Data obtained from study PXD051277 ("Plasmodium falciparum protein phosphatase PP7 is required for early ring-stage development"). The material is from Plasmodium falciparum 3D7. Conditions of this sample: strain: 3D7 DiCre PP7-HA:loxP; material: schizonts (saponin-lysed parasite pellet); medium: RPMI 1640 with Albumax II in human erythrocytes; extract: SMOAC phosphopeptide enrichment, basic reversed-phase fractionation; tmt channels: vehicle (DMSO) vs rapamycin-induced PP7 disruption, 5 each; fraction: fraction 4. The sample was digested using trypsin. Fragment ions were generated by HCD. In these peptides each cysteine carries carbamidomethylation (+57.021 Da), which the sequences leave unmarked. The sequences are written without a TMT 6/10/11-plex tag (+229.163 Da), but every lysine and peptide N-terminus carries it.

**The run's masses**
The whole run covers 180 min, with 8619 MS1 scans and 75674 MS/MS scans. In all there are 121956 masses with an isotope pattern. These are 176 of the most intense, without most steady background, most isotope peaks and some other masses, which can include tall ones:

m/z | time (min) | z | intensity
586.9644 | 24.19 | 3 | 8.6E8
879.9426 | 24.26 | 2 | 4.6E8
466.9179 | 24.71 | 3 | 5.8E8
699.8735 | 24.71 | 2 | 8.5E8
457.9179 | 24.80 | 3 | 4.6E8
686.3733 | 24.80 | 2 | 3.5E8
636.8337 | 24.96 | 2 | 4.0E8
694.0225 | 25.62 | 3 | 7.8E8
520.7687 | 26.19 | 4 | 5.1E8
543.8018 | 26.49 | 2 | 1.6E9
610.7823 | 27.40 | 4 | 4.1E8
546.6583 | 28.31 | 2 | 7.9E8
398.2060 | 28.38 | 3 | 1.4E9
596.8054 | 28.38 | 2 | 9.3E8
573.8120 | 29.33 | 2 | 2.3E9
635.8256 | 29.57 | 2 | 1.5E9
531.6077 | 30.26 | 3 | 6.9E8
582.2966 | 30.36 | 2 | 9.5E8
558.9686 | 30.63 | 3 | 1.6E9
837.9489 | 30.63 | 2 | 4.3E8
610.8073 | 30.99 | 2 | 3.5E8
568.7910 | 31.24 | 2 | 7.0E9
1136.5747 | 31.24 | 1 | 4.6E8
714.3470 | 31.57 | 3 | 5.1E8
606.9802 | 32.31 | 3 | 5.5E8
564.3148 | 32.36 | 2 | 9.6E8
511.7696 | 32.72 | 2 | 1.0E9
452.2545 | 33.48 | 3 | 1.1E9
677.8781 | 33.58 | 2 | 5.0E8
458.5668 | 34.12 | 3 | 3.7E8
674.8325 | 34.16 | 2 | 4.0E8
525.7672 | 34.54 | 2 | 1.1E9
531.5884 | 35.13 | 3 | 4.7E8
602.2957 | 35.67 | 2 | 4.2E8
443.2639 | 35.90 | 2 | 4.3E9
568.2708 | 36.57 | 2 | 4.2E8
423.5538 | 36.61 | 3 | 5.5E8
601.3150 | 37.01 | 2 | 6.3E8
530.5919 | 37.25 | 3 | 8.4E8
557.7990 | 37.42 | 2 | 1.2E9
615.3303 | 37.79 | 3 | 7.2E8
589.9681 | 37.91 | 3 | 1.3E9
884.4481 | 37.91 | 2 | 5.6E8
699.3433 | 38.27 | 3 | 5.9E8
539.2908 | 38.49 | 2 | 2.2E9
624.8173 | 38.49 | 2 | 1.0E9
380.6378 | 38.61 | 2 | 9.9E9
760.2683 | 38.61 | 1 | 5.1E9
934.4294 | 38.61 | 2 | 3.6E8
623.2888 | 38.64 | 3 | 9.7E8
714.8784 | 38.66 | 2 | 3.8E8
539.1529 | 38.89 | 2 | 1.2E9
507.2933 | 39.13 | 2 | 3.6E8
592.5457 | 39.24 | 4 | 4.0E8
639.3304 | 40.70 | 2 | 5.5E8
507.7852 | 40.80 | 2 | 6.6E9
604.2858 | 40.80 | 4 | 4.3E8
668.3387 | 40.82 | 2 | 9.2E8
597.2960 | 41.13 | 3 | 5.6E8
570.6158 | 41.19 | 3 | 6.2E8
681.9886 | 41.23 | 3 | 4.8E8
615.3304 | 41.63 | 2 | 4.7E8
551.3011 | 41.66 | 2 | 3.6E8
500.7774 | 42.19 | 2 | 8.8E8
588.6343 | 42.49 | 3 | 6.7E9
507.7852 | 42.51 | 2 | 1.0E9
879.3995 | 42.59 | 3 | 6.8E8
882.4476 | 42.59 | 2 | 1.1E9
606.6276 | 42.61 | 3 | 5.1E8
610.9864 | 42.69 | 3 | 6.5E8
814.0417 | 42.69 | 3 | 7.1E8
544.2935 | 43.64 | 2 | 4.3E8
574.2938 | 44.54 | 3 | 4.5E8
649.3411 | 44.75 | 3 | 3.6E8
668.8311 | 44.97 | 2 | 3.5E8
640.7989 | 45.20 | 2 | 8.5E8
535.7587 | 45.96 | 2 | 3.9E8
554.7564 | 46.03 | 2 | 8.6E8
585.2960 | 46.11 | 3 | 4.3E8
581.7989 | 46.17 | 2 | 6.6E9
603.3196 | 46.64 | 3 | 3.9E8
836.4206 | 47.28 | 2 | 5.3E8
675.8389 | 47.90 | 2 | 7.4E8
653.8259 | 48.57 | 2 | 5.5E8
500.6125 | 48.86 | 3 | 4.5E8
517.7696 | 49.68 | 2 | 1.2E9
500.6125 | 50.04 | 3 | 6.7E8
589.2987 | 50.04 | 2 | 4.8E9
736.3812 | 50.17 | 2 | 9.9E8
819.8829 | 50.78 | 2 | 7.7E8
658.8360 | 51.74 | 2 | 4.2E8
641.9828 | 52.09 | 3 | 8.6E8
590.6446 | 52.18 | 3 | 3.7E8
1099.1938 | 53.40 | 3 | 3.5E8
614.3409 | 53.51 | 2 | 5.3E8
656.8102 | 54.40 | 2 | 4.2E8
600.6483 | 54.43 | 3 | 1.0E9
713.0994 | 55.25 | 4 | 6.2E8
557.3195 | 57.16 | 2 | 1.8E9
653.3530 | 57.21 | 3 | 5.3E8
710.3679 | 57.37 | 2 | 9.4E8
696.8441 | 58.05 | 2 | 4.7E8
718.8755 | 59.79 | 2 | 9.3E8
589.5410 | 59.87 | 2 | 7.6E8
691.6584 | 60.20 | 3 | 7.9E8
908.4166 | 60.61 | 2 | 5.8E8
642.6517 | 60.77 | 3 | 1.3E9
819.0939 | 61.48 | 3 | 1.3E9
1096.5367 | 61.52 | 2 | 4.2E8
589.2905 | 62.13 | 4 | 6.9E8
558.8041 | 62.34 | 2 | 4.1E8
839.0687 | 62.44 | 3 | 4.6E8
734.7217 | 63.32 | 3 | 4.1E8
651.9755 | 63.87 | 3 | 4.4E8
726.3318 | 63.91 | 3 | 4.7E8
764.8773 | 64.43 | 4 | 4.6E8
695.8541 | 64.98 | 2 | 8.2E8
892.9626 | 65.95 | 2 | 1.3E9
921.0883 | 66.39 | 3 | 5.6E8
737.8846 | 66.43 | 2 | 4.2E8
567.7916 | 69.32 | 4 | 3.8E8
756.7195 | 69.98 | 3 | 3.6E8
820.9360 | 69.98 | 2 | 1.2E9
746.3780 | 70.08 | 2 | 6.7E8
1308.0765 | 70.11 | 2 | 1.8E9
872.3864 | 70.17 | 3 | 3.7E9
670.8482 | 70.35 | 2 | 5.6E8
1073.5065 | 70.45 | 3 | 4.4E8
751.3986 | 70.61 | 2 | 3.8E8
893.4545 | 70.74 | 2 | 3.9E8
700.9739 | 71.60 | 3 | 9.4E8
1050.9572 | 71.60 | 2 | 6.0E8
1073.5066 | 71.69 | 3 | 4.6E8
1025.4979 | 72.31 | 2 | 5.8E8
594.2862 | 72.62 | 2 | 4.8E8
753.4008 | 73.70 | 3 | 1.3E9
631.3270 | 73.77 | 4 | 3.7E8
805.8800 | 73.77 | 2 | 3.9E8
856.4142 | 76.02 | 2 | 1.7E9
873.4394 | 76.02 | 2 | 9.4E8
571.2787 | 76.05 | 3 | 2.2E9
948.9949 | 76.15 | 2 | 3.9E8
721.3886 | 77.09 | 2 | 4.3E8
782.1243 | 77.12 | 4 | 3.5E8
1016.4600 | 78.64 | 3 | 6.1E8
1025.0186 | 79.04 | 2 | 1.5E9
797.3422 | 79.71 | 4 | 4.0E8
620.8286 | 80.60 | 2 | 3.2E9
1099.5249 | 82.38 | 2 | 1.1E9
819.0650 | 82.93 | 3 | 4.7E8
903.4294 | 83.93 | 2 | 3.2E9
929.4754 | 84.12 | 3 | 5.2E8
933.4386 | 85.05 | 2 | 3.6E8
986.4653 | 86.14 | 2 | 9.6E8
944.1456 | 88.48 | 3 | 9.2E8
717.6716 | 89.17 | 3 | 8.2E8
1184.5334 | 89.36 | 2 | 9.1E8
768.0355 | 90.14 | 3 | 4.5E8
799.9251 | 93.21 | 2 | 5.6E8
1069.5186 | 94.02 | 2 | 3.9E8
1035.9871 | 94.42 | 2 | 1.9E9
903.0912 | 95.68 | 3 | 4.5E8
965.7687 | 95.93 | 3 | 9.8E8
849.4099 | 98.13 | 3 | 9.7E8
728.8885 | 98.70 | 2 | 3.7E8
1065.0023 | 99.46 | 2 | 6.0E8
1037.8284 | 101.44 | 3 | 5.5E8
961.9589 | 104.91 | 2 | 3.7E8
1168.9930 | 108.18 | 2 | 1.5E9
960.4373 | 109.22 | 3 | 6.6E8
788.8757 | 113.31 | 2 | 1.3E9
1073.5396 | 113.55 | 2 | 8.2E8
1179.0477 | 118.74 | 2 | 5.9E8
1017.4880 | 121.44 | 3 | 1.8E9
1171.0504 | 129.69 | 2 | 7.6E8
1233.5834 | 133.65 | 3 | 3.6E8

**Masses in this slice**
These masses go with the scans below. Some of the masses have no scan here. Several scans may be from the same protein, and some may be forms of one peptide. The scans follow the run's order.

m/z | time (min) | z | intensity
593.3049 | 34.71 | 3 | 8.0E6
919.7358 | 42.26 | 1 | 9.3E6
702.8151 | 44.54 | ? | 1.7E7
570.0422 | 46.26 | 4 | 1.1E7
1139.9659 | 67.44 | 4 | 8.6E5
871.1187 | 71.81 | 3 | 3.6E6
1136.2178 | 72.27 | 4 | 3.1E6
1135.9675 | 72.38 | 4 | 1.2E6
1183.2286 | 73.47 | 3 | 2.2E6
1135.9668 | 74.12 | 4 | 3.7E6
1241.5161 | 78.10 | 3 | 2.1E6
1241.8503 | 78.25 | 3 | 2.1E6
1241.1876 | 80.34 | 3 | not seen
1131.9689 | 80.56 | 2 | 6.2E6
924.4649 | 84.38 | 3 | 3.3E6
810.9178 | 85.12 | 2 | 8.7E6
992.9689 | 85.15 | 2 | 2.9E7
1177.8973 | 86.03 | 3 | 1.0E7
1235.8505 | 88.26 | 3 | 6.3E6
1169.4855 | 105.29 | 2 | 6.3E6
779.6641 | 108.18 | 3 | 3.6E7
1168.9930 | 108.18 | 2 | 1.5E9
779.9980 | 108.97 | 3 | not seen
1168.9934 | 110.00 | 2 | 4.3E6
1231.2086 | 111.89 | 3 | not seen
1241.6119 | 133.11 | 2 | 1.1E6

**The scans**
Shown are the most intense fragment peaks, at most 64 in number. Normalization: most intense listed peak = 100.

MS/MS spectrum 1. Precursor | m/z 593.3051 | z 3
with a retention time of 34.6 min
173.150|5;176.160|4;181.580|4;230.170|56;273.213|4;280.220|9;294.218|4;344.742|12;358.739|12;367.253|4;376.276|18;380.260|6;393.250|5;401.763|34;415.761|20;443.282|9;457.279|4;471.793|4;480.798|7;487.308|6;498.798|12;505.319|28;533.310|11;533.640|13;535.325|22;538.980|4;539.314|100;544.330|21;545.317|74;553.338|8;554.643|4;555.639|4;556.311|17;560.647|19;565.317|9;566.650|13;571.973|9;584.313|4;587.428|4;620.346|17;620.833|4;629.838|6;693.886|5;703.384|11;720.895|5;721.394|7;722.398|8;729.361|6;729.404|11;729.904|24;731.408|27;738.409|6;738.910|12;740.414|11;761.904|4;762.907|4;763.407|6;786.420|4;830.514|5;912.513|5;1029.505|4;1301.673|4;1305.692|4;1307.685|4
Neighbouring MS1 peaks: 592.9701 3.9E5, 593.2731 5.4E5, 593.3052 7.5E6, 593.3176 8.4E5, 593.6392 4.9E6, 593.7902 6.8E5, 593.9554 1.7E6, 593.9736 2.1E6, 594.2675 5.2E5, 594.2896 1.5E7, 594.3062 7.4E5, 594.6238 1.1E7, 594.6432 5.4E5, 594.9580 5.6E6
Identified fragments:
376.276,y1 +K
505.319,y2 +E
620.346,y3 +D
587.428,b1 +K
294.218,b1++
358.739,b2++ +E
830.514,b3 +N
415.761,b3++
487.308,y2-H2O
703.384,y4-H3PO4
560.647,precursor-H3PO4+++
571.973,precursor-CH4SO+++
230.170,tag ion
Putative peptide: KENM(ox)T(ph)DEK
Conf.: almost certain, 99%
Protein: NYN domain-containing protein, putative (PF3D7_0406500, C0H491)

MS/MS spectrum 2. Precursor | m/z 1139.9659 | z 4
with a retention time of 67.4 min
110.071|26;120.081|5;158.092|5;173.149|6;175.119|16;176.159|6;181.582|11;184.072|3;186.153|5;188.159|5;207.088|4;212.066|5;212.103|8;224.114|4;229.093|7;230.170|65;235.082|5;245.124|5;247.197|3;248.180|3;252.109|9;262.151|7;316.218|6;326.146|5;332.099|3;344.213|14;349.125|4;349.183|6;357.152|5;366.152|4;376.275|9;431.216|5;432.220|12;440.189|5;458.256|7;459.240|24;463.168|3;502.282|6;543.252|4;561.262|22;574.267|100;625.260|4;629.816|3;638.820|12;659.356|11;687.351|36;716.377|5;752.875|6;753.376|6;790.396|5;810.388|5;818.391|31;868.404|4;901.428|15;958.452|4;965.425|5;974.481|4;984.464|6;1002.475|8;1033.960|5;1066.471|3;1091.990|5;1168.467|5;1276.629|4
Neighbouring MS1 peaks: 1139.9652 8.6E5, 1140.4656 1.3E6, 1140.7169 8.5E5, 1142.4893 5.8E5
Identified fragments:
175.119,y1 +R
262.151,y2 +S
349.183,y3 +S
625.260,y5 +EM(ox)
344.213,b1 +N
459.240,b2 +D
574.267,b3 +D
687.351,b4 +I
818.391,b5 +M
965.425,b6 +M(ox)
1066.471,b7 +T
158.092,y1-NH3
245.124,y2-NH3
432.220,y4-CH4SO
561.262,y5-CH4SO
1276.629,y9-CH4SO
901.428,b6-CH4SO
1002.475,b7-CH4SO
316.218,a1
659.356,a4
790.396,a5
212.103,internal-PN
224.114,internal-NH-CO
229.093,internal-NN
252.109,internal-NH
326.146,internal-PNN
366.152,internal-NNH
440.189,internal-PNNN
716.377,internal-DEKN
110.071,H immonium
120.081,F immonium
230.170,tag ion
Putative peptide: NDDIMM(ox)TPNNNHNNNTEDFS(ph)DDDLDEKNDEM(ox)SSR
Conf.: about even, 50%
Alternative assignments: NDDIMM(ox)TPNNNHNNNT(ph)EDFSDDDLDEKNDEM(ox)SSR (less likely, 30%); NDDIMM(ox)T(ph)PNNNHNNNTEDFSDDDLDEKNDEM(ox)SSR (less likely, 10%)
Protein: Transportin (PF3D7_0627700, C6KTB3)

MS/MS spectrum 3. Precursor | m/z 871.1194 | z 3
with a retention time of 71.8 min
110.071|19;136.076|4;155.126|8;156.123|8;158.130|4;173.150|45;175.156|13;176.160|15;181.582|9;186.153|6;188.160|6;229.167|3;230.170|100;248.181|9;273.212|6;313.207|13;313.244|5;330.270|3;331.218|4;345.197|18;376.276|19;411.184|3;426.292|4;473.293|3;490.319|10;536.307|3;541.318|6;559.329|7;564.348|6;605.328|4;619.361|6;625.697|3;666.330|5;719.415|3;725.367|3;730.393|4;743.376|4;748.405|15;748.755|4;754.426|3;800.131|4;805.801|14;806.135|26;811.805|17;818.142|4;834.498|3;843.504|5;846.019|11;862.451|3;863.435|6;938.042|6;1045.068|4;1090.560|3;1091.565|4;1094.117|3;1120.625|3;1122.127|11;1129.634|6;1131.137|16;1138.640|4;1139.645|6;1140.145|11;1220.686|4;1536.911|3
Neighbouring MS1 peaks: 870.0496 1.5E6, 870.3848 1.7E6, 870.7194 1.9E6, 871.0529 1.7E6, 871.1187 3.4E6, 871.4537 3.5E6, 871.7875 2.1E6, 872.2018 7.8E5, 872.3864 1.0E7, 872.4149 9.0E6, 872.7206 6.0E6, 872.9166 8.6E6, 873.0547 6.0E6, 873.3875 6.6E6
Identified fragments:
376.276,y1 +K
490.319,y2 +N
619.361,y3 +E
748.405,y4 +E
863.435,y5 +D
1220.686,y6 +K
846.019,y8++ +KL
411.184,b1 +T(ph)
473.293,y2-NH3
730.393,y4-H2O
938.042,y10-H3PO4++
426.292,b2-H3PO4
541.318,b3-H3PO4
230.170,tag ion
Putative peptide: T(ph)LDS(ph)DKLKDEENK
Conf.: almost certain, 99%
Protein: HSP90 co-chaperone p23 (PF3D7_1453700, Q8IKU1)

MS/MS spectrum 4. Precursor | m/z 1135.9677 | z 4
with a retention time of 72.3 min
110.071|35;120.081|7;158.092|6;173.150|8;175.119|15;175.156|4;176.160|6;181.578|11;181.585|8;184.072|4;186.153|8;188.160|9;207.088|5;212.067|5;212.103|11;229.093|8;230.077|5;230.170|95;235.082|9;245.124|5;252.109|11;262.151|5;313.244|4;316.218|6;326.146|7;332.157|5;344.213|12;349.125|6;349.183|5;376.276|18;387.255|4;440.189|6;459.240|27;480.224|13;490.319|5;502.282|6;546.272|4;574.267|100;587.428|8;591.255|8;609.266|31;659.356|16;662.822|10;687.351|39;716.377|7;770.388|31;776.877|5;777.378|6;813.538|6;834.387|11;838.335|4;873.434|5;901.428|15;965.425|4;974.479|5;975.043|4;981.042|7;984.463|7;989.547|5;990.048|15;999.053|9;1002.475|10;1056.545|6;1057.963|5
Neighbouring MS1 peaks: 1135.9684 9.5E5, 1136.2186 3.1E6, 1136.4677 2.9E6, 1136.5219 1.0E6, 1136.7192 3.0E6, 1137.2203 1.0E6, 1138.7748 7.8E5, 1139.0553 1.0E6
Identified fragments:
175.119,y1 +R
262.151,y2 +S
349.183,y3 +S
480.224,y4 +M
609.266,y5 +E
838.335,y7 +ND
662.822,y9++ +EK
776.877,y11++ +LD
344.213,b1 +N
459.240,b2 +D
574.267,b3 +D
687.351,b4 +I
834.387,b5 +M(ox)
965.425,b6 +M
158.092,y1-NH3
245.124,y2-NH3
332.157,y3-NH3
591.255,y5-H2O
1057.963,y16-NH3++
770.388,b5-CH4SO
901.428,b6-CH4SO
316.218,a1
546.272,a3
659.356,a4
212.103,internal-PN
229.093,internal-NN
230.077,internal-ND
252.109,internal-NH
326.146,internal-PNN
440.189,internal-PNNN
716.377,internal-DEKN
110.071,H immonium
120.081,F immonium
230.170,tag ion
777.378,y11++ isotope
Putative peptide: NDDIM(ox)MT(ph)PNNNHNNNTEDFSDDDLDEKNDEMSSR
Conf.: about even, 60%
Alternative assignments: NDDIM(ox)MTPNNNHNNNTEDFS(ph)DDDLDEKNDEMSSR (less likely, 15%); NDDIM(ox)MTPNNNHNNNT(ph)EDFSDDDLDEKNDEMSSR (less likely, 10%)
Protein: Transportin (PF3D7_0627700, C6KTB3)

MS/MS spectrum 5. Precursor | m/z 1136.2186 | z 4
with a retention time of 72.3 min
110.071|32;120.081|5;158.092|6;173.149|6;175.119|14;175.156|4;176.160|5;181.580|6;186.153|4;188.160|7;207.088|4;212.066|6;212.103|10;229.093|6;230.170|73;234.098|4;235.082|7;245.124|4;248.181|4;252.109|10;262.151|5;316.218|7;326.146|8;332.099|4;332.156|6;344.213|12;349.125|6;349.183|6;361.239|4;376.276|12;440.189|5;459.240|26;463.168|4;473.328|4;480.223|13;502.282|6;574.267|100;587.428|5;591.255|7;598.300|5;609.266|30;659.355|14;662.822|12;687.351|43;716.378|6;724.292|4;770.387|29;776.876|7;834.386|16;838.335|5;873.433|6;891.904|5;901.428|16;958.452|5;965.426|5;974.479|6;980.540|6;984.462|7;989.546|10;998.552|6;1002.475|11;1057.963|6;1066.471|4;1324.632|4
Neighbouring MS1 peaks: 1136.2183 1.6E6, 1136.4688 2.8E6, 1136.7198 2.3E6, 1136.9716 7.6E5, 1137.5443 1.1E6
Identified fragments:
175.119,y1 +R
262.151,y2 +S
349.183,y3 +S
480.223,y4 +M
609.266,y5 +E
724.292,y6 +D
838.335,y7 +N
598.300,y8++ +K
1324.632,y9 +E
662.822,y9++
776.876,y11++ +LD
891.904,y13++ +DD
344.213,b1 +N
459.240,b2 +D
574.267,b3 +D
687.351,b4 +I
834.386,b5 +M(ox)
965.426,b6 +M
1066.471,b7 +T
158.092,y1-NH3
245.124,y2-NH3
332.156,y3-NH3
591.255,y5-H2O
770.387,b5-CH4SO
901.428,b6-CH4SO
1002.475,b7-CH4SO
316.218,a1
659.355,a4
212.103,internal-PN
229.093,internal-NN
252.109,internal-NH
326.146,internal-PNN
440.189,internal-PNNN
716.378,internal-DEKN
110.071,H immonium
120.081,F immonium
230.170,tag ion
Putative peptide: NDDIM(ox)MTPNNNHNNNTEDFS(ph)DDDLDEKNDEMSSR selected as M+1
Conf.: less likely, 35%
Alternative assignments: NDDIM(ox)MT(ph)PNNNHNNNTEDFSDDDLDEKNDEMSSR selected as M+1 (less likely, 30%); NDDIM(ox)MTPNNNHNNNT(ph)EDFSDDDLDEKNDEMSSR selected as M+1 (less likely, 25%)
Protein: Transportin (PF3D7_0627700, C6KTB3)

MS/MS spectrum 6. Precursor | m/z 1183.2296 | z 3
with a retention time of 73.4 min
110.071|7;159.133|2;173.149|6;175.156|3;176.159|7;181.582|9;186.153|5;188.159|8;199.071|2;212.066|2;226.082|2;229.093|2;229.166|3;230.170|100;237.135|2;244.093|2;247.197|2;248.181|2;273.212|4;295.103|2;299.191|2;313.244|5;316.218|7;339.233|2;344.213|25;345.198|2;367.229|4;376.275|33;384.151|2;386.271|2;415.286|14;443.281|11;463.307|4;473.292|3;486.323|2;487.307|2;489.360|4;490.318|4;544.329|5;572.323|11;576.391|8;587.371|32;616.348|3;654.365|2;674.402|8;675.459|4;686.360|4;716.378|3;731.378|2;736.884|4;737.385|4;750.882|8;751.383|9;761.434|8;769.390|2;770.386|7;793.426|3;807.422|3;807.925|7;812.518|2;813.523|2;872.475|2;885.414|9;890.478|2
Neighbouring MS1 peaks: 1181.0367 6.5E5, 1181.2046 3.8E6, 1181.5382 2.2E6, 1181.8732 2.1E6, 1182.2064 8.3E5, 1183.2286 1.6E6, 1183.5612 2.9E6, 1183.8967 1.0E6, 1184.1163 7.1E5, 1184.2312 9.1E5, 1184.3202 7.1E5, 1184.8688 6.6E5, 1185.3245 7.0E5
Identified fragments:
376.275,y1 +K
490.318,y2 +N
587.371,y3 +P
674.402,y4 +S
761.434,y5 +S
890.478,y6 +E
344.213,b1 +N
443.281,b2 +V
572.323,b3 +E
473.292,y2-NH3
872.475,y6-H2O
770.386,b5-CH4SO
885.414,b6-CH4SO
316.218,a1
415.286,a2
544.329,a3
616.348,internal-KEE
731.378,internal-DKEE
230.170,tag ion
Putative peptide: NVEM(ox)DDKEELITNEQS(ph)NNESSPNK
Conf.: more likely than not, 65%
Alternative assignments: NVEM(ox)DDKEELIT(ph)NEQSNNESSPNK (less likely, 25%)
Protein: NYN domain-containing protein, putative (PF3D7_0406500, C0H491)

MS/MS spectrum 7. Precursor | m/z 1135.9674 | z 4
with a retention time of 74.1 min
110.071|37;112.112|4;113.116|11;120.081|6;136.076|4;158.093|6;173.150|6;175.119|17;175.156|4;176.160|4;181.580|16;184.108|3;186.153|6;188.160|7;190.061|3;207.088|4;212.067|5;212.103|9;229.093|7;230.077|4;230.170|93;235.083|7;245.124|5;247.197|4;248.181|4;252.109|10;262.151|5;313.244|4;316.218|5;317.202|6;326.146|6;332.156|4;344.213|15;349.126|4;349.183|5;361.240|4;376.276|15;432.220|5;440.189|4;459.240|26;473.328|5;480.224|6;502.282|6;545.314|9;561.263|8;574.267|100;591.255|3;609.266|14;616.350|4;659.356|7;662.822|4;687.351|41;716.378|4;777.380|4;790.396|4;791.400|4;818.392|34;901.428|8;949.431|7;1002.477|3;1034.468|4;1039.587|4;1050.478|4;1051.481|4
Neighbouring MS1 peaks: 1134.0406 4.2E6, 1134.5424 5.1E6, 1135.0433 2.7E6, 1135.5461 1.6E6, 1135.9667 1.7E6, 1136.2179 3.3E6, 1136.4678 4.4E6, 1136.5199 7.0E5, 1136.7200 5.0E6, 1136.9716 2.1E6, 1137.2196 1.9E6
Identified fragments:
175.119,y1 +R
262.151,y2 +S
349.183,y3 +S
480.224,y4 +M
609.266,y5 +E
662.822,y9++
344.213,b1 +N
459.240,b2 +D
574.267,b3 +D
687.351,b4 +I
818.392,b5 +M
158.093,y1-NH3
245.124,y2-NH3
332.156,y3-NH3
591.255,y5-H2O
901.428,b6-CH4SO
316.218,a1
659.356,a4
790.396,a5
184.108,internal-PN-CO
212.103,internal-PN
229.093,internal-NN
230.077,internal-ND
252.109,internal-NH
326.146,internal-PNN
440.189,internal-PNNN
716.378,internal-DEKN
110.071,H immonium
120.081,F immonium
230.170,tag ion
Putative peptide: NDDIMM(ox)T(ph)PNNNHNNNTEDFSDDDLDEKNDEMSSR
Conf.: about even, 60%
Alternative assignments: NDDIMM(ox)TPNNNHNNNTEDFS(ph)DDDLDEKNDEMSSR (less likely, 20%); NDDIMM(ox)TPNNNHNNNT(ph)EDFSDDDLDEKNDEMSSR (less likely, 10%)
Protein: Transportin (PF3D7_0627700, C6KTB3)

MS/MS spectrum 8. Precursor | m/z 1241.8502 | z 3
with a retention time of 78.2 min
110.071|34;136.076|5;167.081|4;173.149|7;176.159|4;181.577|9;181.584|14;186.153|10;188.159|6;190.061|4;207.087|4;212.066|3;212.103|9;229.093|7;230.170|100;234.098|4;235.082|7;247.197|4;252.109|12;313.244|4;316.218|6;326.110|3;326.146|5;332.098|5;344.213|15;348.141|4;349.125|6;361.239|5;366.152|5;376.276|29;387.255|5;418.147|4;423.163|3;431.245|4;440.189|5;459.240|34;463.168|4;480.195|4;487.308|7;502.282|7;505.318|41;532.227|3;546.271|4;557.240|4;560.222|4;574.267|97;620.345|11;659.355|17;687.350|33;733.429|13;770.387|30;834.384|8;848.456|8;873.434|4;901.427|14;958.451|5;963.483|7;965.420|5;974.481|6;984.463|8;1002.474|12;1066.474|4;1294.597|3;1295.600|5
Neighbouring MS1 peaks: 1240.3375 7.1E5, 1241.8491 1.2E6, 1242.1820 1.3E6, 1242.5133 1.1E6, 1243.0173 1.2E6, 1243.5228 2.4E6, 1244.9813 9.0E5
Identified fragments:
376.276,y1 +K
505.318,y2 +E
620.345,y3 +D
733.429,y4 +L
848.456,y5 +D
963.483,y6 +D
344.213,b1 +N
459.240,b2 +D
574.267,b3 +D
687.350,b4 +I
834.384,b5 +M(ox)
965.420,b6 +M
1066.474,b7 +T
487.308,y2-H2O
1294.597,y9-H3PO4
557.240,b3-NH3
770.387,b5-CH4SO
901.427,b6-CH4SO
1002.474,b7-CH4SO
316.218,a1
431.245,a2
546.271,a3
659.355,a4
212.103,internal-PN
229.093,internal-NN
252.109,internal-NH
326.146,internal-PNN
366.152,internal-NNH
440.189,internal-PNNN
480.195,internal-NNNH
110.071,H immonium
230.170,tag ion
1295.600,y9-H3PO4 isotope
Putative peptide: NDDIM(ox)MTPNNNHNNNTEDFS(ph)DDDLDEK selected as M+2
Conf.: more likely than not, 80%
Alternative assignments: NDDIM(ox)MTPNNNHNNNT(ph)EDFSDDDLDEK selected as M+2 (less likely, 10%)
Protein: Transportin (PF3D7_0627700, C6KTB3)

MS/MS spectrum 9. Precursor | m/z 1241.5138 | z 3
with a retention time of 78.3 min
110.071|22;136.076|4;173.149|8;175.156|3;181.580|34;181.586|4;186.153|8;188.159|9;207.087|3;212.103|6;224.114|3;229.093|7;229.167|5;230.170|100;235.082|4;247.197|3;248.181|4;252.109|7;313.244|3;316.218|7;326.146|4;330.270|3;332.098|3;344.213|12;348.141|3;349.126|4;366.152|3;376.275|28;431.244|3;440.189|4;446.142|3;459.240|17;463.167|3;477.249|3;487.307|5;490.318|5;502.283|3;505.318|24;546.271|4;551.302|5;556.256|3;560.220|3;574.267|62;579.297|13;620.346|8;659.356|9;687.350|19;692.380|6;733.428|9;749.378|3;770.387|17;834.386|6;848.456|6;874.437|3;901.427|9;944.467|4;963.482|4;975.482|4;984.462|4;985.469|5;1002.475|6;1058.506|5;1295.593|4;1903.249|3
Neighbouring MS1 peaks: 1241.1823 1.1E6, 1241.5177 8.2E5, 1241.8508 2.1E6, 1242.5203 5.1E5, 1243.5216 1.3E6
Identified fragments:
376.275,y1 +K
505.318,y2 +E
620.346,y3 +D
733.428,y4 +L
848.456,y5 +D
963.482,y6 +D
344.213,b1 +N
459.240,b2 +D
574.267,b3 +D
687.350,b4 +I
834.386,b5 +M(ox)
487.307,y2-H2O
1295.593,y9-NH3
556.256,b3-H2O
770.387,b5-CH4SO
901.427,b6-CH4SO
316.218,a1
431.244,a2
546.271,a3
659.356,a4
212.103,internal-PN
224.114,internal-NH-CO
229.093,internal-NN
252.109,internal-NH
326.146,internal-PNN
366.152,internal-NNH
440.189,internal-PNNN
110.071,H immonium
230.170,tag ion
Putative peptide: NDDIM(ox)MT(ph)PNNNHNNNTEDFSDDDLDEK selected as M+1
Conf.: about even, 45%
Alternative assignments: NDDIM(ox)MTPNNNHNNNTEDFS(ph)DDDLDEK selected as M+1 (less likely, 15%); NDDIM(ox)MTPNNNHNNNT(ph)EDFSDDDLDEK selected as M+1 (less likely, 5%)
Protein: Transportin (PF3D7_0627700, C6KTB3), if the peptide is right

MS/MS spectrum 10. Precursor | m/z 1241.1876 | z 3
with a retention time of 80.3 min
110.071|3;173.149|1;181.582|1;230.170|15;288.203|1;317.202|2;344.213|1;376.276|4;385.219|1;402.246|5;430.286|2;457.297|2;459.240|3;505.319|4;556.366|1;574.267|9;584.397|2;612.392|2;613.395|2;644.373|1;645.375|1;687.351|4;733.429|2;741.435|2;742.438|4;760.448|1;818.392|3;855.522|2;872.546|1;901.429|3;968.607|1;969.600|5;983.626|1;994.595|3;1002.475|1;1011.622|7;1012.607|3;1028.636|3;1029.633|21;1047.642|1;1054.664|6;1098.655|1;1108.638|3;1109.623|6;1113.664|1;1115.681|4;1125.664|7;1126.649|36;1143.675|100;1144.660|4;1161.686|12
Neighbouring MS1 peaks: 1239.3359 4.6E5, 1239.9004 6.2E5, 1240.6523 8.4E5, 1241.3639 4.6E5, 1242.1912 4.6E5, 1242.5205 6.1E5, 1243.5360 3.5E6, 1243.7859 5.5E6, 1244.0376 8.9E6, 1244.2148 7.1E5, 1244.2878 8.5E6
Identified fragments:
376.276,y1 +K
505.319,y2 +E
733.429,y4 +LD
344.213,b1 +N
459.240,b2 +D
574.267,b3 +D
687.351,b4 +I
818.392,b5 +M
901.429,b6-CH4SO
110.071,H immonium
230.170,tag ion
Putative peptide: NDDIMM(ox)T(ph)PNNNHNNNTEDFSDDDLDEK
Conf.: about even, 50%
Alternative assignments: NDDIMM(ox)TPNNNHNNNTEDFS(ph)DDDLDEK (less likely, 25%); NDDIMM(ox)TPNNNHNNNT(ph)EDFSDDDLDEK (less likely, 10%)
Protein: Transportin (PF3D7_0627700, C6KTB3)

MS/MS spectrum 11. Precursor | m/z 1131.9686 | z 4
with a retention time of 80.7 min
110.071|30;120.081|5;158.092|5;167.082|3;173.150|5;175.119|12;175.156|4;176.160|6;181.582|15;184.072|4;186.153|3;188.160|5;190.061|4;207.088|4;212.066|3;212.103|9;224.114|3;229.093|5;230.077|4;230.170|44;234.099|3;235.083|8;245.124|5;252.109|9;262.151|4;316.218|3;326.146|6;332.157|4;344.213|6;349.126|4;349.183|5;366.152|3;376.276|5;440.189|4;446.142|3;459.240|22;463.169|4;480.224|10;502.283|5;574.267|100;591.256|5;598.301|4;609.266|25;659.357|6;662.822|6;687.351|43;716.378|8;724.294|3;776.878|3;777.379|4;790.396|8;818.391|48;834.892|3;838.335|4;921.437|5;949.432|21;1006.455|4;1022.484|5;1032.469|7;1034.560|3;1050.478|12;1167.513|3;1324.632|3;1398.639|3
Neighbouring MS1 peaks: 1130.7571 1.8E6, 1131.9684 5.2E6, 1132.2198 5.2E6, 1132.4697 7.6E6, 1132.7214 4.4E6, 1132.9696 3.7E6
Identified fragments:
175.119,y1 +R
262.151,y2 +S
349.183,y3 +S
480.224,y4 +M
609.266,y5 +E
724.294,y6 +D
838.335,y7 +N
598.301,y8++ +K
1324.632,y9 +E
662.822,y9++
776.878,y11++ +LD
344.213,b1 +N
459.240,b2 +D
574.267,b3 +D
687.351,b4 +I
818.391,b5 +M
949.432,b6 +M
1050.478,b7 +T
158.092,y1-NH3
245.124,y2-NH3
332.157,y3-NH3
591.256,y5-H2O
1032.469,b7-H2O
316.218,a1
659.357,a4
790.396,a5
921.437,a6
1022.484,a7
212.103,internal-PN
224.114,internal-NH-CO
229.093,internal-NN
230.077,internal-ND
252.109,internal-NH
326.146,internal-PNN
366.152,internal-NNH
440.189,internal-PNNN
716.378,internal-DEKN
110.071,H immonium
120.081,F immonium
230.170,tag ion
777.379,y11++ isotope
Putative peptide: NDDIMMTPNNNHNNNTEDFS(ph)DDDLDEKNDEMSSR
Conf.: about even, 60%
Alternative assignments: NDDIMMTPNNNHNNNT(ph)EDFSDDDLDEKNDEMSSR (less likely, 35%)
Protein: Transportin (PF3D7_0627700, C6KTB3)

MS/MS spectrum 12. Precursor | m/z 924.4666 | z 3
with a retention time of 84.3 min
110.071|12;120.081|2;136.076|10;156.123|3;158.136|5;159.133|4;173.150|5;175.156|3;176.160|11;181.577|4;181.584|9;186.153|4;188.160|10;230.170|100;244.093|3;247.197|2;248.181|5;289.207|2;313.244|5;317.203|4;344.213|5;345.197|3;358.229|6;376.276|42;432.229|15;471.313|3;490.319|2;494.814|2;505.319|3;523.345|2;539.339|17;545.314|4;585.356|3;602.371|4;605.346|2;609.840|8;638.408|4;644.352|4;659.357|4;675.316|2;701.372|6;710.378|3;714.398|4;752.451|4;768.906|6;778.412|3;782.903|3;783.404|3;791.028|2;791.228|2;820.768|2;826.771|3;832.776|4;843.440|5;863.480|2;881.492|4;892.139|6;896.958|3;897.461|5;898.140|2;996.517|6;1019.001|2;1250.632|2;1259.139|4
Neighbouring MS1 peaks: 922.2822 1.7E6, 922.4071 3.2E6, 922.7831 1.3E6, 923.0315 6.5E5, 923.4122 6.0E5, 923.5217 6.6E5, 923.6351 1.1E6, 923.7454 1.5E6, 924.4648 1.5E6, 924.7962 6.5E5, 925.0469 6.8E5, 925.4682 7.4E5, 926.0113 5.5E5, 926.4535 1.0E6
Identified fragments:
376.276,y1 +K
539.339,y2 +Y
638.408,y3 +V
752.451,y4 +N
881.492,y5 +E
996.517,y6 +D
317.203,b1 +S
432.229,b2 +D
545.314,b3 +I
659.357,b4 +N
609.840,b7++ +KSD
863.480,y5-H2O
644.352,b8-H3PO4++
701.372,b9-H3PO4++
782.903,b10-H3PO4++
896.958,b12-H3PO4++
289.207,a1
136.076,Y immonium
230.170,tag ion
783.404,b10-H3PO4++ isotope
897.461,b12-H3PO4++ isotope
Putative peptide: SDINKSDS(ph)NYIDENVYK
Conf.: highly likely, 95%
Alternative assignments: SDINKS(ph)DSNYIDENVYK (less likely, 5%)
Protein: Transportin (PF3D7_0627700, C6KTB3)

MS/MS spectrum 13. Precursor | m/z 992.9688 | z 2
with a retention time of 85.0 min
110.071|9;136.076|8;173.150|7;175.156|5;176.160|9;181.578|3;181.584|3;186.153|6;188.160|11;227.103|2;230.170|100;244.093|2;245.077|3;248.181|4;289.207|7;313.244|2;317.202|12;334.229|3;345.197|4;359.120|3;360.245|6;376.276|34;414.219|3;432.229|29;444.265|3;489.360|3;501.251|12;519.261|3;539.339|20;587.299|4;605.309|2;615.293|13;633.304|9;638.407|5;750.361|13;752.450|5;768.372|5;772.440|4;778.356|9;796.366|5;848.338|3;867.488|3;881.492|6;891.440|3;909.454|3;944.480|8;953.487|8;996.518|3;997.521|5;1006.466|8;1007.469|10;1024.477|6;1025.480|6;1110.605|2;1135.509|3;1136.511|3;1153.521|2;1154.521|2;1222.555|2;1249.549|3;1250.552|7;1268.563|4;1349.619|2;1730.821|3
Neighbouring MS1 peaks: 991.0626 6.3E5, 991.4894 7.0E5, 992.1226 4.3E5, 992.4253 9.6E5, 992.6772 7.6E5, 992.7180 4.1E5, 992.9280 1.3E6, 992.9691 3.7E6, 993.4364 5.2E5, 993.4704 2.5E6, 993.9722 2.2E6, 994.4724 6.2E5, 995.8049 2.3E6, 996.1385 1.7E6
Relative to scan 12, this peptide measures about 786.45 Da lighter. Recurring here: that scan's b1, b2, y1, y2, y3, y4, y5 and y6.
Identified fragments:
376.276,y1 +K
539.339,y2 +Y
638.407,y3 +V
752.450,y4 +N
881.492,y5 +E
996.518,y6 +D
317.202,b1 +S
432.229,b2 +D
414.219,b2-H2O
501.251,b3-H3PO4
615.293,b4-H3PO4
778.356,b5-H3PO4
891.440,b6-H3PO4
1006.466,b7-H3PO4
1135.509,b8-H3PO4
1249.549,b9-H3PO4
289.207,a1
359.120,internal-DEN
136.076,Y immonium
230.170,tag ion
1007.469,b7-H3PO4 isotope
1136.511,b8-H3PO4 isotope
Putative peptide: SDS(ph)NYIDENVYK
Conf.: almost certain, 99%
Protein: Transportin (PF3D7_0627700, C6KTB3)

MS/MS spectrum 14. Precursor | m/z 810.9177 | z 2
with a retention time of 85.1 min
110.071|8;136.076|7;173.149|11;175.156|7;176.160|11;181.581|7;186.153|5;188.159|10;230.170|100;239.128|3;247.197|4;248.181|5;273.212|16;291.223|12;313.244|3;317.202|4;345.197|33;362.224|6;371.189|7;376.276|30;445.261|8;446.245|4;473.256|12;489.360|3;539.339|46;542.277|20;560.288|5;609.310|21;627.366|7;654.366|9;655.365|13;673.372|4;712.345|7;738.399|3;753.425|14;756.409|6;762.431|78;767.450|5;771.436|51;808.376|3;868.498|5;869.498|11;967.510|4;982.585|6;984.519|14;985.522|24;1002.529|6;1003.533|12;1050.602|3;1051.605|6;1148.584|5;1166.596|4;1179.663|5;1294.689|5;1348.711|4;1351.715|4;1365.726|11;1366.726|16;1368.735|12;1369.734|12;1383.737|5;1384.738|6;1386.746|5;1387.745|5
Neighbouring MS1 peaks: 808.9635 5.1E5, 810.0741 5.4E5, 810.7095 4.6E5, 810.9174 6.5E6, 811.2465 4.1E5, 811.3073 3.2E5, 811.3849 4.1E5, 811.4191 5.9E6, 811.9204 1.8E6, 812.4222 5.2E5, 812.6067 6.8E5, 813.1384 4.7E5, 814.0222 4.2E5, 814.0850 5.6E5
Identified fragments:
376.276,y1 +K
539.339,y2 +Y
654.366,y3 +D
767.450,y4 +L
1148.584,y7 +SLT(ph)
345.197,b1 +D
473.256,b2 +Q
560.288,b3 +S
673.372,b4 +L
1050.602,y7-H3PO4
542.277,b3-H2O
655.365,b4-H2O
756.409,b5-H3PO4
869.498,b6-H3PO4
984.519,b7-H3PO4
317.202,a1
445.261,a2
136.076,Y immonium
230.170,tag ion
Putative peptide: DQSLT(ph)LDYK
Conf.: more likely than not, 80%
Alternative assignments: DQS(ph)LTLDYK (less likely, 20%)
Protein: NYN domain-containing protein, putative (PF3D7_0406500, C0H491)

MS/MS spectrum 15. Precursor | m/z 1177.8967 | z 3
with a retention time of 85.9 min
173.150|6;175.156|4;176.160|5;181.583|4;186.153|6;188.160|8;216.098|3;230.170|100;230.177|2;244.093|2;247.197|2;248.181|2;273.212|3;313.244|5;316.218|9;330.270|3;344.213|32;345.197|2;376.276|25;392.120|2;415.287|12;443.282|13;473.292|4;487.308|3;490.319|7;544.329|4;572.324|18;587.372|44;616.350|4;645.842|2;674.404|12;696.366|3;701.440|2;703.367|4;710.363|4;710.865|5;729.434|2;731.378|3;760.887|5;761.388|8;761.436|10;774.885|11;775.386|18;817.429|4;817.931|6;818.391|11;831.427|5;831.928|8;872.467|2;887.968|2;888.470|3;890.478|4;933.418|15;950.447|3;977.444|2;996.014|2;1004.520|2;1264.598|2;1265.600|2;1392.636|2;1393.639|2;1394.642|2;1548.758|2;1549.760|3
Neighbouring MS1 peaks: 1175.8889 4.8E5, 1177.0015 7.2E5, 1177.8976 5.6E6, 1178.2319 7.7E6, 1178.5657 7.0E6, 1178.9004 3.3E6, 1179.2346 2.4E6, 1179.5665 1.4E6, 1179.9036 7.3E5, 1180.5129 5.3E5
Identified fragments:
376.276,y1 +K
490.319,y2 +N
587.372,y3 +P
674.404,y4 +S
761.436,y5 +S
890.478,y6 +E
1004.520,y7 +N
344.213,b1 +N
443.282,b2 +V
572.324,b3 +E
703.367,b4 +M
818.391,b5 +D
933.418,b6 +D
645.842,b7++ +K
710.363,b8++ +E
1548.758,b9 +E
774.885,b9++
831.427,b10++ +L
887.968,b11++ +I
473.292,y2-NH3
872.467,y6-H2O
316.218,a1
415.287,a2
544.329,a3
216.098,internal-TN
244.093,internal-NE
487.308,internal-KE
616.350,internal-KEE
729.434,internal-KEEL
731.378,internal-DKEE
230.170,tag ion
710.865,b8++ isotope
775.386,b9++ isotope
831.928,b10++ isotope
888.470,b11++ isotope
1549.760,b9 isotope
Putative peptide: NVEMDDKEELITNEQS(ph)NNESSPNK
Conf.: more likely than not, 70%
Alternative assignments: NVEMDDKEELIT(ph)NEQSNNESSPNK (less likely, 25%)
Protein: NYN domain-containing protein, putative (PF3D7_0406500, C0H491)

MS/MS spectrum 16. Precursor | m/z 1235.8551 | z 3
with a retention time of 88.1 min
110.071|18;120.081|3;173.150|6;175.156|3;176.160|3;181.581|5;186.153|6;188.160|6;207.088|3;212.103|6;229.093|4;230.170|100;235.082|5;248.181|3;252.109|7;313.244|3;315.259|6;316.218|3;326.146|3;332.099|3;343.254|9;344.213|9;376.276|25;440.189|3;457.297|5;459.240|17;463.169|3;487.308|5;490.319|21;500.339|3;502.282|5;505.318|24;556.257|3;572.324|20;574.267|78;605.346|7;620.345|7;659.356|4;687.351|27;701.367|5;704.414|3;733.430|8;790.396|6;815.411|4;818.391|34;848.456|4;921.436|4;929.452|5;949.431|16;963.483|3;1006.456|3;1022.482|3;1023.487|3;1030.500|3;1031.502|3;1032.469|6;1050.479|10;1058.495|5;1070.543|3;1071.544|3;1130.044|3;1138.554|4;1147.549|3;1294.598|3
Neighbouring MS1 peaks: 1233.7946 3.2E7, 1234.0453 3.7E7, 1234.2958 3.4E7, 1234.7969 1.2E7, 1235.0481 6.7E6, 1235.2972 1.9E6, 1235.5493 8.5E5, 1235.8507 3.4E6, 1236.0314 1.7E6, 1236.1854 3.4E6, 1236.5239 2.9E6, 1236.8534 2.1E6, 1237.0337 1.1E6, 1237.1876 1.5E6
Identified fragments:
376.276,y1 +K
505.318,y2 +E
620.345,y3 +D
733.430,y4 +L
848.456,y5 +D
963.483,y6 +D
344.213,b1 +N
459.240,b2 +D
574.267,b3 +D
687.351,b4 +I
818.391,b5 +M
949.431,b6 +M
1050.479,b7 +T
487.308,y2-H2O
1294.598,y9-H3PO4
556.257,b3-H2O
1032.469,b7-H2O
316.218,a1
659.356,a4
790.396,a5
921.436,a6
1022.482,a7
212.103,internal-PN
229.093,internal-NN
252.109,internal-NH
326.146,internal-PNN
440.189,internal-PNNN
110.071,H immonium
120.081,F immonium
230.170,tag ion
1023.487,a7 isotope
Putative peptide: NDDIMMTPNNNHNNNTEDFS(ph)DDDLDEK
Conf.: highly likely, 85%
Alternative assignments: NDDIMMTPNNNHNNNT(ph)EDFSDDDLDEK (less likely, 10%)
Protein: Transportin (PF3D7_0627700, C6KTB3)

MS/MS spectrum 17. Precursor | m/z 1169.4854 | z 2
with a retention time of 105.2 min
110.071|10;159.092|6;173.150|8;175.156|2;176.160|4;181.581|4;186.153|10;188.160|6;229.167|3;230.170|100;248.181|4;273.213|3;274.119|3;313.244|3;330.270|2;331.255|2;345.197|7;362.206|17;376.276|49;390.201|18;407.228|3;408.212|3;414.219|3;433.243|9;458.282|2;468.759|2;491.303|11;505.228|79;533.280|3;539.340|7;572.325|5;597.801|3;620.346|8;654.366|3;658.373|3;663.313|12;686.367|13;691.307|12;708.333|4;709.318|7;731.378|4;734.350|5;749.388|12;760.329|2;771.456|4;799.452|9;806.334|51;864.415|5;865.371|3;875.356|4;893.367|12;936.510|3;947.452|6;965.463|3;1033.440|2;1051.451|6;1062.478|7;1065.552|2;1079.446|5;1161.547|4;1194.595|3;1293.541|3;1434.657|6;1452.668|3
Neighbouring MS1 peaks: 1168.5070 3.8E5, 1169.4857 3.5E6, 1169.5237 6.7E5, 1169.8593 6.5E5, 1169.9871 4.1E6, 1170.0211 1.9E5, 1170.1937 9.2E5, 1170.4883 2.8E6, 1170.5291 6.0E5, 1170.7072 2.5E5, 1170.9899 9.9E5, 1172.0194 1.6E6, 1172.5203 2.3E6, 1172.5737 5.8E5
Identified fragments:
376.276,y1 +K
491.303,y2 +D
620.346,y3 +E
749.388,y4 +E
864.415,y5 +D
965.463,y6 +T
390.201,b1 +C
505.228,b2 +D
691.307,b3 +W
806.334,b4 +N(deam)
731.378,y4-H2O
947.452,y6-H2O
1062.478,y7-H2O
1161.547,y8-H2O
1434.657,y10-H3PO4
875.356,b5-H3PO4
362.206,a1
663.313,a3
159.092,W immonium
230.170,tag ion
Putative peptide: CDWN(deam)S(ph)WVDTDEEDK
Conf.: highly likely, 90%
Protein: HSP90 co-chaperone p23 (PF3D7_1453700, Q8IKU1)

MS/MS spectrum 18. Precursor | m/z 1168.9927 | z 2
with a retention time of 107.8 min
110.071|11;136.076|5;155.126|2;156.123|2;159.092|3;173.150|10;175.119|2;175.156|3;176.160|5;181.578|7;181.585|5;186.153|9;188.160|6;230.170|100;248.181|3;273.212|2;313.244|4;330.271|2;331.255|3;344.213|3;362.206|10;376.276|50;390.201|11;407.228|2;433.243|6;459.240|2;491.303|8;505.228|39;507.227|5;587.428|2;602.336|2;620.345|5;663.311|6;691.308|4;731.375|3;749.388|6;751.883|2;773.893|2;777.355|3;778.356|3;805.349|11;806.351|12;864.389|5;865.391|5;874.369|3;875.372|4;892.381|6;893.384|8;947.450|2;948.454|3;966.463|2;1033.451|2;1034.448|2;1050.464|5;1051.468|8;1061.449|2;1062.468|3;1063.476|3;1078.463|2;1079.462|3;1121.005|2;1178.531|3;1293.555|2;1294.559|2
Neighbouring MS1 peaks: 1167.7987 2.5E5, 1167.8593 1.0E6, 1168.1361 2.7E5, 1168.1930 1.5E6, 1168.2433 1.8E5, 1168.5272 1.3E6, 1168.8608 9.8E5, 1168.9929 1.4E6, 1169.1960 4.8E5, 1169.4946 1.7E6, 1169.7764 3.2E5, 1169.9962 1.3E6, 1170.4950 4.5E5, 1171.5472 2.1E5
Relative to scan 17, the neutral mass is about 0.99 Da lighter. The peaks in common include that scan's b1, b2, b3, y1, y2, y3 and y4. Moved by the same mass: that scan's b4 to 805.349.
Identified fragments:
376.276,y1 +K
491.303,y2 +D
620.345,y3 +E
749.388,y4 +E
390.201,b1 +C
505.228,b2 +D
691.308,b3 +W
805.349,b4 +N
892.381,b5 +S
1078.463,b6 +W
602.336,y3-H2O
731.375,y4-H2O
947.450,y6-H3PO4
874.369,b5-H2O
362.206,a1
663.311,a3
777.355,a4
864.389,a5
1050.464,a6
159.092,W immonium
230.170,tag ion
865.391,a5 isotope
Putative peptide: CDWNSWVDT(ph)DEEDK
Conf.: almost certain, 99%
Protein: HSP90 co-chaperone p23 (PF3D7_1453700, Q8IKU1)

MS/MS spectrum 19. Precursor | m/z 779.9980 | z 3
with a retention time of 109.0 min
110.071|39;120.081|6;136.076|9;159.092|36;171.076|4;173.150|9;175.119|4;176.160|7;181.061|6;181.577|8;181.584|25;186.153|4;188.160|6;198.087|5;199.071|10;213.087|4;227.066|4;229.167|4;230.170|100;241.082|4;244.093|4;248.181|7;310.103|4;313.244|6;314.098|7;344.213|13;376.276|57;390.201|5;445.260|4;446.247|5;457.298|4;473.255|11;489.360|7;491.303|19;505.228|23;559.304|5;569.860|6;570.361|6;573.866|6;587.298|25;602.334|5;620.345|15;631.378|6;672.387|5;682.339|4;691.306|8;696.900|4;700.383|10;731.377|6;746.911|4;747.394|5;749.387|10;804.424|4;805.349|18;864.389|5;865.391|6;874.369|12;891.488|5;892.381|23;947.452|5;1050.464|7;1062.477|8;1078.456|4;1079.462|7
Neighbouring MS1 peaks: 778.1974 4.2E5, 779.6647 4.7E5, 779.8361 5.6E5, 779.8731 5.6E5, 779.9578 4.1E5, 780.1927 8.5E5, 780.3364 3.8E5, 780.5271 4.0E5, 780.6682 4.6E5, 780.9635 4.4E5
Identified fragments:
376.276,y1 +K
491.303,y2 +D
620.345,y3 +E
749.387,y4 +E
390.201,b1 +C
505.228,b2 +D
691.306,b3 +W
805.349,b4 +N
892.381,b5 +S
1078.456,b6 +W
602.334,y3-H2O
731.377,y4-H2O
947.452,y6-H3PO4
1062.477,y7-H3PO4
874.369,b5-H2O
864.389,a5
1050.464,a6
159.092,W immonium
230.170,tag ion
865.391,a5 isotope
1079.462,b6 isotope
Putative peptide: CDWNSWVDT(ph)DEEDK selected as M+1
Conf.: almost certain, 99%
Protein: HSP90 co-chaperone p23 (PF3D7_1453700, Q8IKU1)

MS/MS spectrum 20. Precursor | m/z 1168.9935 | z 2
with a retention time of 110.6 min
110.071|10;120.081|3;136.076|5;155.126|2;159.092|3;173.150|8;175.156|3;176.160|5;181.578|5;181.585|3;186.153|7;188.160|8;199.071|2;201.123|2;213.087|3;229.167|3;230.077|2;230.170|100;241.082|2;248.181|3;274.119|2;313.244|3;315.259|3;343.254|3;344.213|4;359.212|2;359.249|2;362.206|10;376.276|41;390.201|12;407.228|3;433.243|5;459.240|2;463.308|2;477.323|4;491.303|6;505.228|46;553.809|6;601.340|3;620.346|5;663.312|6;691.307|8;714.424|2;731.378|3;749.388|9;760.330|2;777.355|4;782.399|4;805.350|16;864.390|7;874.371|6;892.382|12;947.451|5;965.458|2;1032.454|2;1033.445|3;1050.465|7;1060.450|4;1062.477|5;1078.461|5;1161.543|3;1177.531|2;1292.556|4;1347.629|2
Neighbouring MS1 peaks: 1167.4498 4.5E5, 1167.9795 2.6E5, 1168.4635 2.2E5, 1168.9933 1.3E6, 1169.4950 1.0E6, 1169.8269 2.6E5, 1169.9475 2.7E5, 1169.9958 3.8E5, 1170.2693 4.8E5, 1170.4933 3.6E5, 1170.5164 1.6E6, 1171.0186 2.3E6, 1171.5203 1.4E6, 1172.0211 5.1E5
The same precursor as scan 18, but 3 min later. The peaks in common include scan 18's b3, b4, b5, b6, y1, y2, y3 and y4.
Identified fragments:
376.276,y1 +K
491.303,y2 +D
620.346,y3 +E
749.388,y4 +E
390.201,b1 +C
505.228,b2 +D
691.307,b3 +W
805.350,b4 +N
892.382,b5 +S
1078.461,b6 +W
1177.531,b7 +V
1292.556,b8 +D
359.249,y1-NH3
731.378,y4-H2O
947.451,y6-H3PO4
1062.477,y7-H3PO4
1161.543,y8-H3PO4
1347.629,y9-H3PO4
874.371,b5-H2O
1060.450,b6-H2O
362.206,a1
663.312,a3
777.355,a4
864.390,a5
1050.465,a6
274.119,internal-SW
159.092,W immonium
230.170,tag ion
Putative peptide: CDWNSWVDT(ph)DEEDK
Conf.: almost certain, 99%
Protein: HSP90 co-chaperone p23 (PF3D7_1453700, Q8IKU1)

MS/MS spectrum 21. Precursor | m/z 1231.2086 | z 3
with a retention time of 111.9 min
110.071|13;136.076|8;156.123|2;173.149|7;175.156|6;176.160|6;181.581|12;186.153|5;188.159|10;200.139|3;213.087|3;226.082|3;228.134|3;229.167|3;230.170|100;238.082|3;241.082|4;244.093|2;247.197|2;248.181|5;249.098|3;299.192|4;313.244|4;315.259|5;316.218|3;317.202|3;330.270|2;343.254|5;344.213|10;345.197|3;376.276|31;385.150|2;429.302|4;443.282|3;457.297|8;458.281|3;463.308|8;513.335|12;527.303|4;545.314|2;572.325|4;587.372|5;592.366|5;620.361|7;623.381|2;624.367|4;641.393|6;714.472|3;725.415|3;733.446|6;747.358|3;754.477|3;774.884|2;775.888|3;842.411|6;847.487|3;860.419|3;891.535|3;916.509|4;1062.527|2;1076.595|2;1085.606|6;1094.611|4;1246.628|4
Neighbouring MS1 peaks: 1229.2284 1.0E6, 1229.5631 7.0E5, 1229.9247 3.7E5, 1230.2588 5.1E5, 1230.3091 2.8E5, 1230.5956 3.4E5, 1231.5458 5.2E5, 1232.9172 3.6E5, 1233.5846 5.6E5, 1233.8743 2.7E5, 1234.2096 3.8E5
Identified fragments:
376.276,y1 +K
587.372,y3 +PN
344.213,b1 +N
443.282,b2 +V
572.325,b3 +E
774.884,b9++
316.218,a1
230.170,tag ion
Putative peptide: NVEMDDKEELITNEQS(ph)NNES(ph)S(ph)PNK
Conf.: less likely, 35%
Alternative assignments: NVEMDDKEELIT(ph)NEQSNNES(ph)S(ph)PNK (less likely, 15%); NVEMDDKEELIT(ph)NEQS(ph)NNESS(ph)PNK (less likely, 10%)
Protein: NYN domain-containing protein, putative (PF3D7_0406500, C0H491), if the peptide is right

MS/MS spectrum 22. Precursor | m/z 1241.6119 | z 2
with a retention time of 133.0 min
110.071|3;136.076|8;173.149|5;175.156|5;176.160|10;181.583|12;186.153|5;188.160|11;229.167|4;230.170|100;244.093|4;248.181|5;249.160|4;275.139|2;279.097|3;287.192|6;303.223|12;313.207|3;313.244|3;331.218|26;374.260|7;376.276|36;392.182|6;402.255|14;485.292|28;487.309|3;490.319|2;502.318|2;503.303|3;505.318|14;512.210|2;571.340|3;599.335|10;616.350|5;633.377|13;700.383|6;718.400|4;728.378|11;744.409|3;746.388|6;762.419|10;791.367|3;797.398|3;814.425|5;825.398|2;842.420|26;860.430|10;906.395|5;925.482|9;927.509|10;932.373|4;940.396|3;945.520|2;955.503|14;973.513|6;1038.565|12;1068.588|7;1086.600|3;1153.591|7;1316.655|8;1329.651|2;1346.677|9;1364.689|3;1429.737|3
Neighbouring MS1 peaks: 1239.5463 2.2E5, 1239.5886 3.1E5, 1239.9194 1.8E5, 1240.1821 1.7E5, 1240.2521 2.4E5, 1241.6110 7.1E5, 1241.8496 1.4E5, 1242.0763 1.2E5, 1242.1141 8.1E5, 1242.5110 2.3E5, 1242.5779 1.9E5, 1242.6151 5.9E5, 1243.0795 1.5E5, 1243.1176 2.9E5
Identified fragments:
376.276,y1 +K
505.318,y2 +E
633.377,y3 +Q
762.419,y4 +E
925.482,y5 +Y
1038.565,y6 +L
1153.591,y7 +D
1316.655,y8 +Y
1429.737,y9 +I
331.218,b1 +T
402.255,b2 +A
940.396,b6
487.309,y2-H2O
616.350,y3-NH3
744.409,y4-H2O
485.292,b3-H3PO4
599.335,b4-H3PO4
728.378,b5-H3PO4
842.420,b6-H3PO4
955.503,b7-H3PO4
1068.588,b8-H3PO4
1346.677,b10-H3PO4
303.223,a1
374.260,a2
244.093,internal-NE
279.097,internal-YD
392.182,internal-IYD
136.076,Y immonium
230.170,tag ion
Putative peptide: TAT(ph)NENIIYDLYEQEK
Conf.: almost certain, 99%
Protein: NYN domain-containing protein, putative (PF3D7_0406500, C0H491)

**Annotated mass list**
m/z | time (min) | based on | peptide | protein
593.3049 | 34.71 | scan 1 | KENM(ox)T(ph)DEK | NYN domain-containing protein, putative (C0H491)
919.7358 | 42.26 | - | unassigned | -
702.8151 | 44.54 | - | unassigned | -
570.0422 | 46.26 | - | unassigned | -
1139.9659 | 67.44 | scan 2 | NDDIMM(ox)TPNNNHNNNTEDFS(ph)DDDLDEKNDEM(ox)SSR (site uncertain) | Transportin (C6KTB3)
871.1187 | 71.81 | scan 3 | T(ph)LDS(ph)DKLKDEENK | HSP90 co-chaperone p23 (Q8IKU1)
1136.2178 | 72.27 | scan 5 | NDDIM(ox)MTPNNNHNNNTEDFS(ph)DDDLDEKNDEMSSR selected as M+1 (site uncertain) | Transportin (C6KTB3)
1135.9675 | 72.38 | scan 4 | NDDIM(ox)MT(ph)PNNNHNNNTEDFSDDDLDEKNDEMSSR (site uncertain) | Transportin (C6KTB3)
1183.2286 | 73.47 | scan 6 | NVEM(ox)DDKEELITNEQS(ph)NNESSPNK (site uncertain) | NYN domain-containing protein, putative (C0H491)
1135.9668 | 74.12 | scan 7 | NDDIMM(ox)T(ph)PNNNHNNNTEDFSDDDLDEKNDEMSSR (site uncertain) | Transportin (C6KTB3)
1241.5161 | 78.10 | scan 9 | NDDIM(ox)MT(ph)PNNNHNNNTEDFSDDDLDEK selected as M+1 (only a guess) | Transportin (C6KTB3), if the peptide is right
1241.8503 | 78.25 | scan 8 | NDDIM(ox)MTPNNNHNNNTEDFS(ph)DDDLDEK selected as M+2 (site uncertain) | Transportin (C6KTB3)
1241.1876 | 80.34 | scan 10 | NDDIMM(ox)T(ph)PNNNHNNNTEDFSDDDLDEK (site uncertain) | Transportin (C6KTB3)
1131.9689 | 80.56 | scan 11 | NDDIMMTPNNNHNNNTEDFS(ph)DDDLDEKNDEMSSR (site uncertain) | Transportin (C6KTB3)
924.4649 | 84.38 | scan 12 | SDINKSDS(ph)NYIDENVYK (site uncertain) | Transportin (C6KTB3)
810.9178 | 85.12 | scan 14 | DQSLT(ph)LDYK (site uncertain) | NYN domain-containing protein, putative (C0H491)
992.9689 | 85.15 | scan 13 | SDS(ph)NYIDENVYK | Transportin (C6KTB3)
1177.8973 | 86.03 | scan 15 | NVEMDDKEELITNEQS(ph)NNESSPNK (site uncertain) | NYN domain-containing protein, putative (C0H491)
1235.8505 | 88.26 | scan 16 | NDDIMMTPNNNHNNNTEDFS(ph)DDDLDEK (site uncertain) | Transportin (C6KTB3)
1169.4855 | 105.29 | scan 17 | CDWN(deam)S(ph)WVDTDEEDK | HSP90 co-chaperone p23 (Q8IKU1)
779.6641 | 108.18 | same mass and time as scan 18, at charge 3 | CDWNSWVDT(ph)DEEDK | HSP90 co-chaperone p23 (Q8IKU1)
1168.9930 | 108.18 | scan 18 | CDWNSWVDT(ph)DEEDK | HSP90 co-chaperone p23 (Q8IKU1)
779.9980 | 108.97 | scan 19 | CDWNSWVDT(ph)DEEDK selected as M+1 | HSP90 co-chaperone p23 (Q8IKU1)
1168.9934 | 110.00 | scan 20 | CDWNSWVDT(ph)DEEDK | HSP90 co-chaperone p23 (Q8IKU1)
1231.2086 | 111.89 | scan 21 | NVEMDDKEELITNEQS(ph)NNES(ph)S(ph)PNK (only a guess) | NYN domain-containing protein, putative (C0H491), if the peptide is right
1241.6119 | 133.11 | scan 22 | TAT(ph)NENIIYDLYEQEK | NYN domain-containing protein, putative (C0H491)

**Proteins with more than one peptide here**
- Scans 1, 6, 14, 15 and 22: 4 peptides of NYN domain-containing protein, putative (PF3D7_0406500, C0H491). These scans cover residues 2502-2509, 2514-2522, 2603-2626 and 2946-2961 of its 3211 residues. Scan 21 may belong here too.
- Scans 2, 4, 5, 7, 8, 10, 11, 12, 13 and 16: 4 peptides of Transportin (PF3D7_0627700, C6KTB3). These scans cover residues 319-335 and 487-520 of its 1147 residues. Scan 9 may belong here too.
- Scans 3, 17, 18, 19 and 20: 2 peptides of HSP90 co-chaperone p23 (PF3D7_1453700, Q8IKU1). These scans cover residues 97-110 and 250-262 of its 275 residues.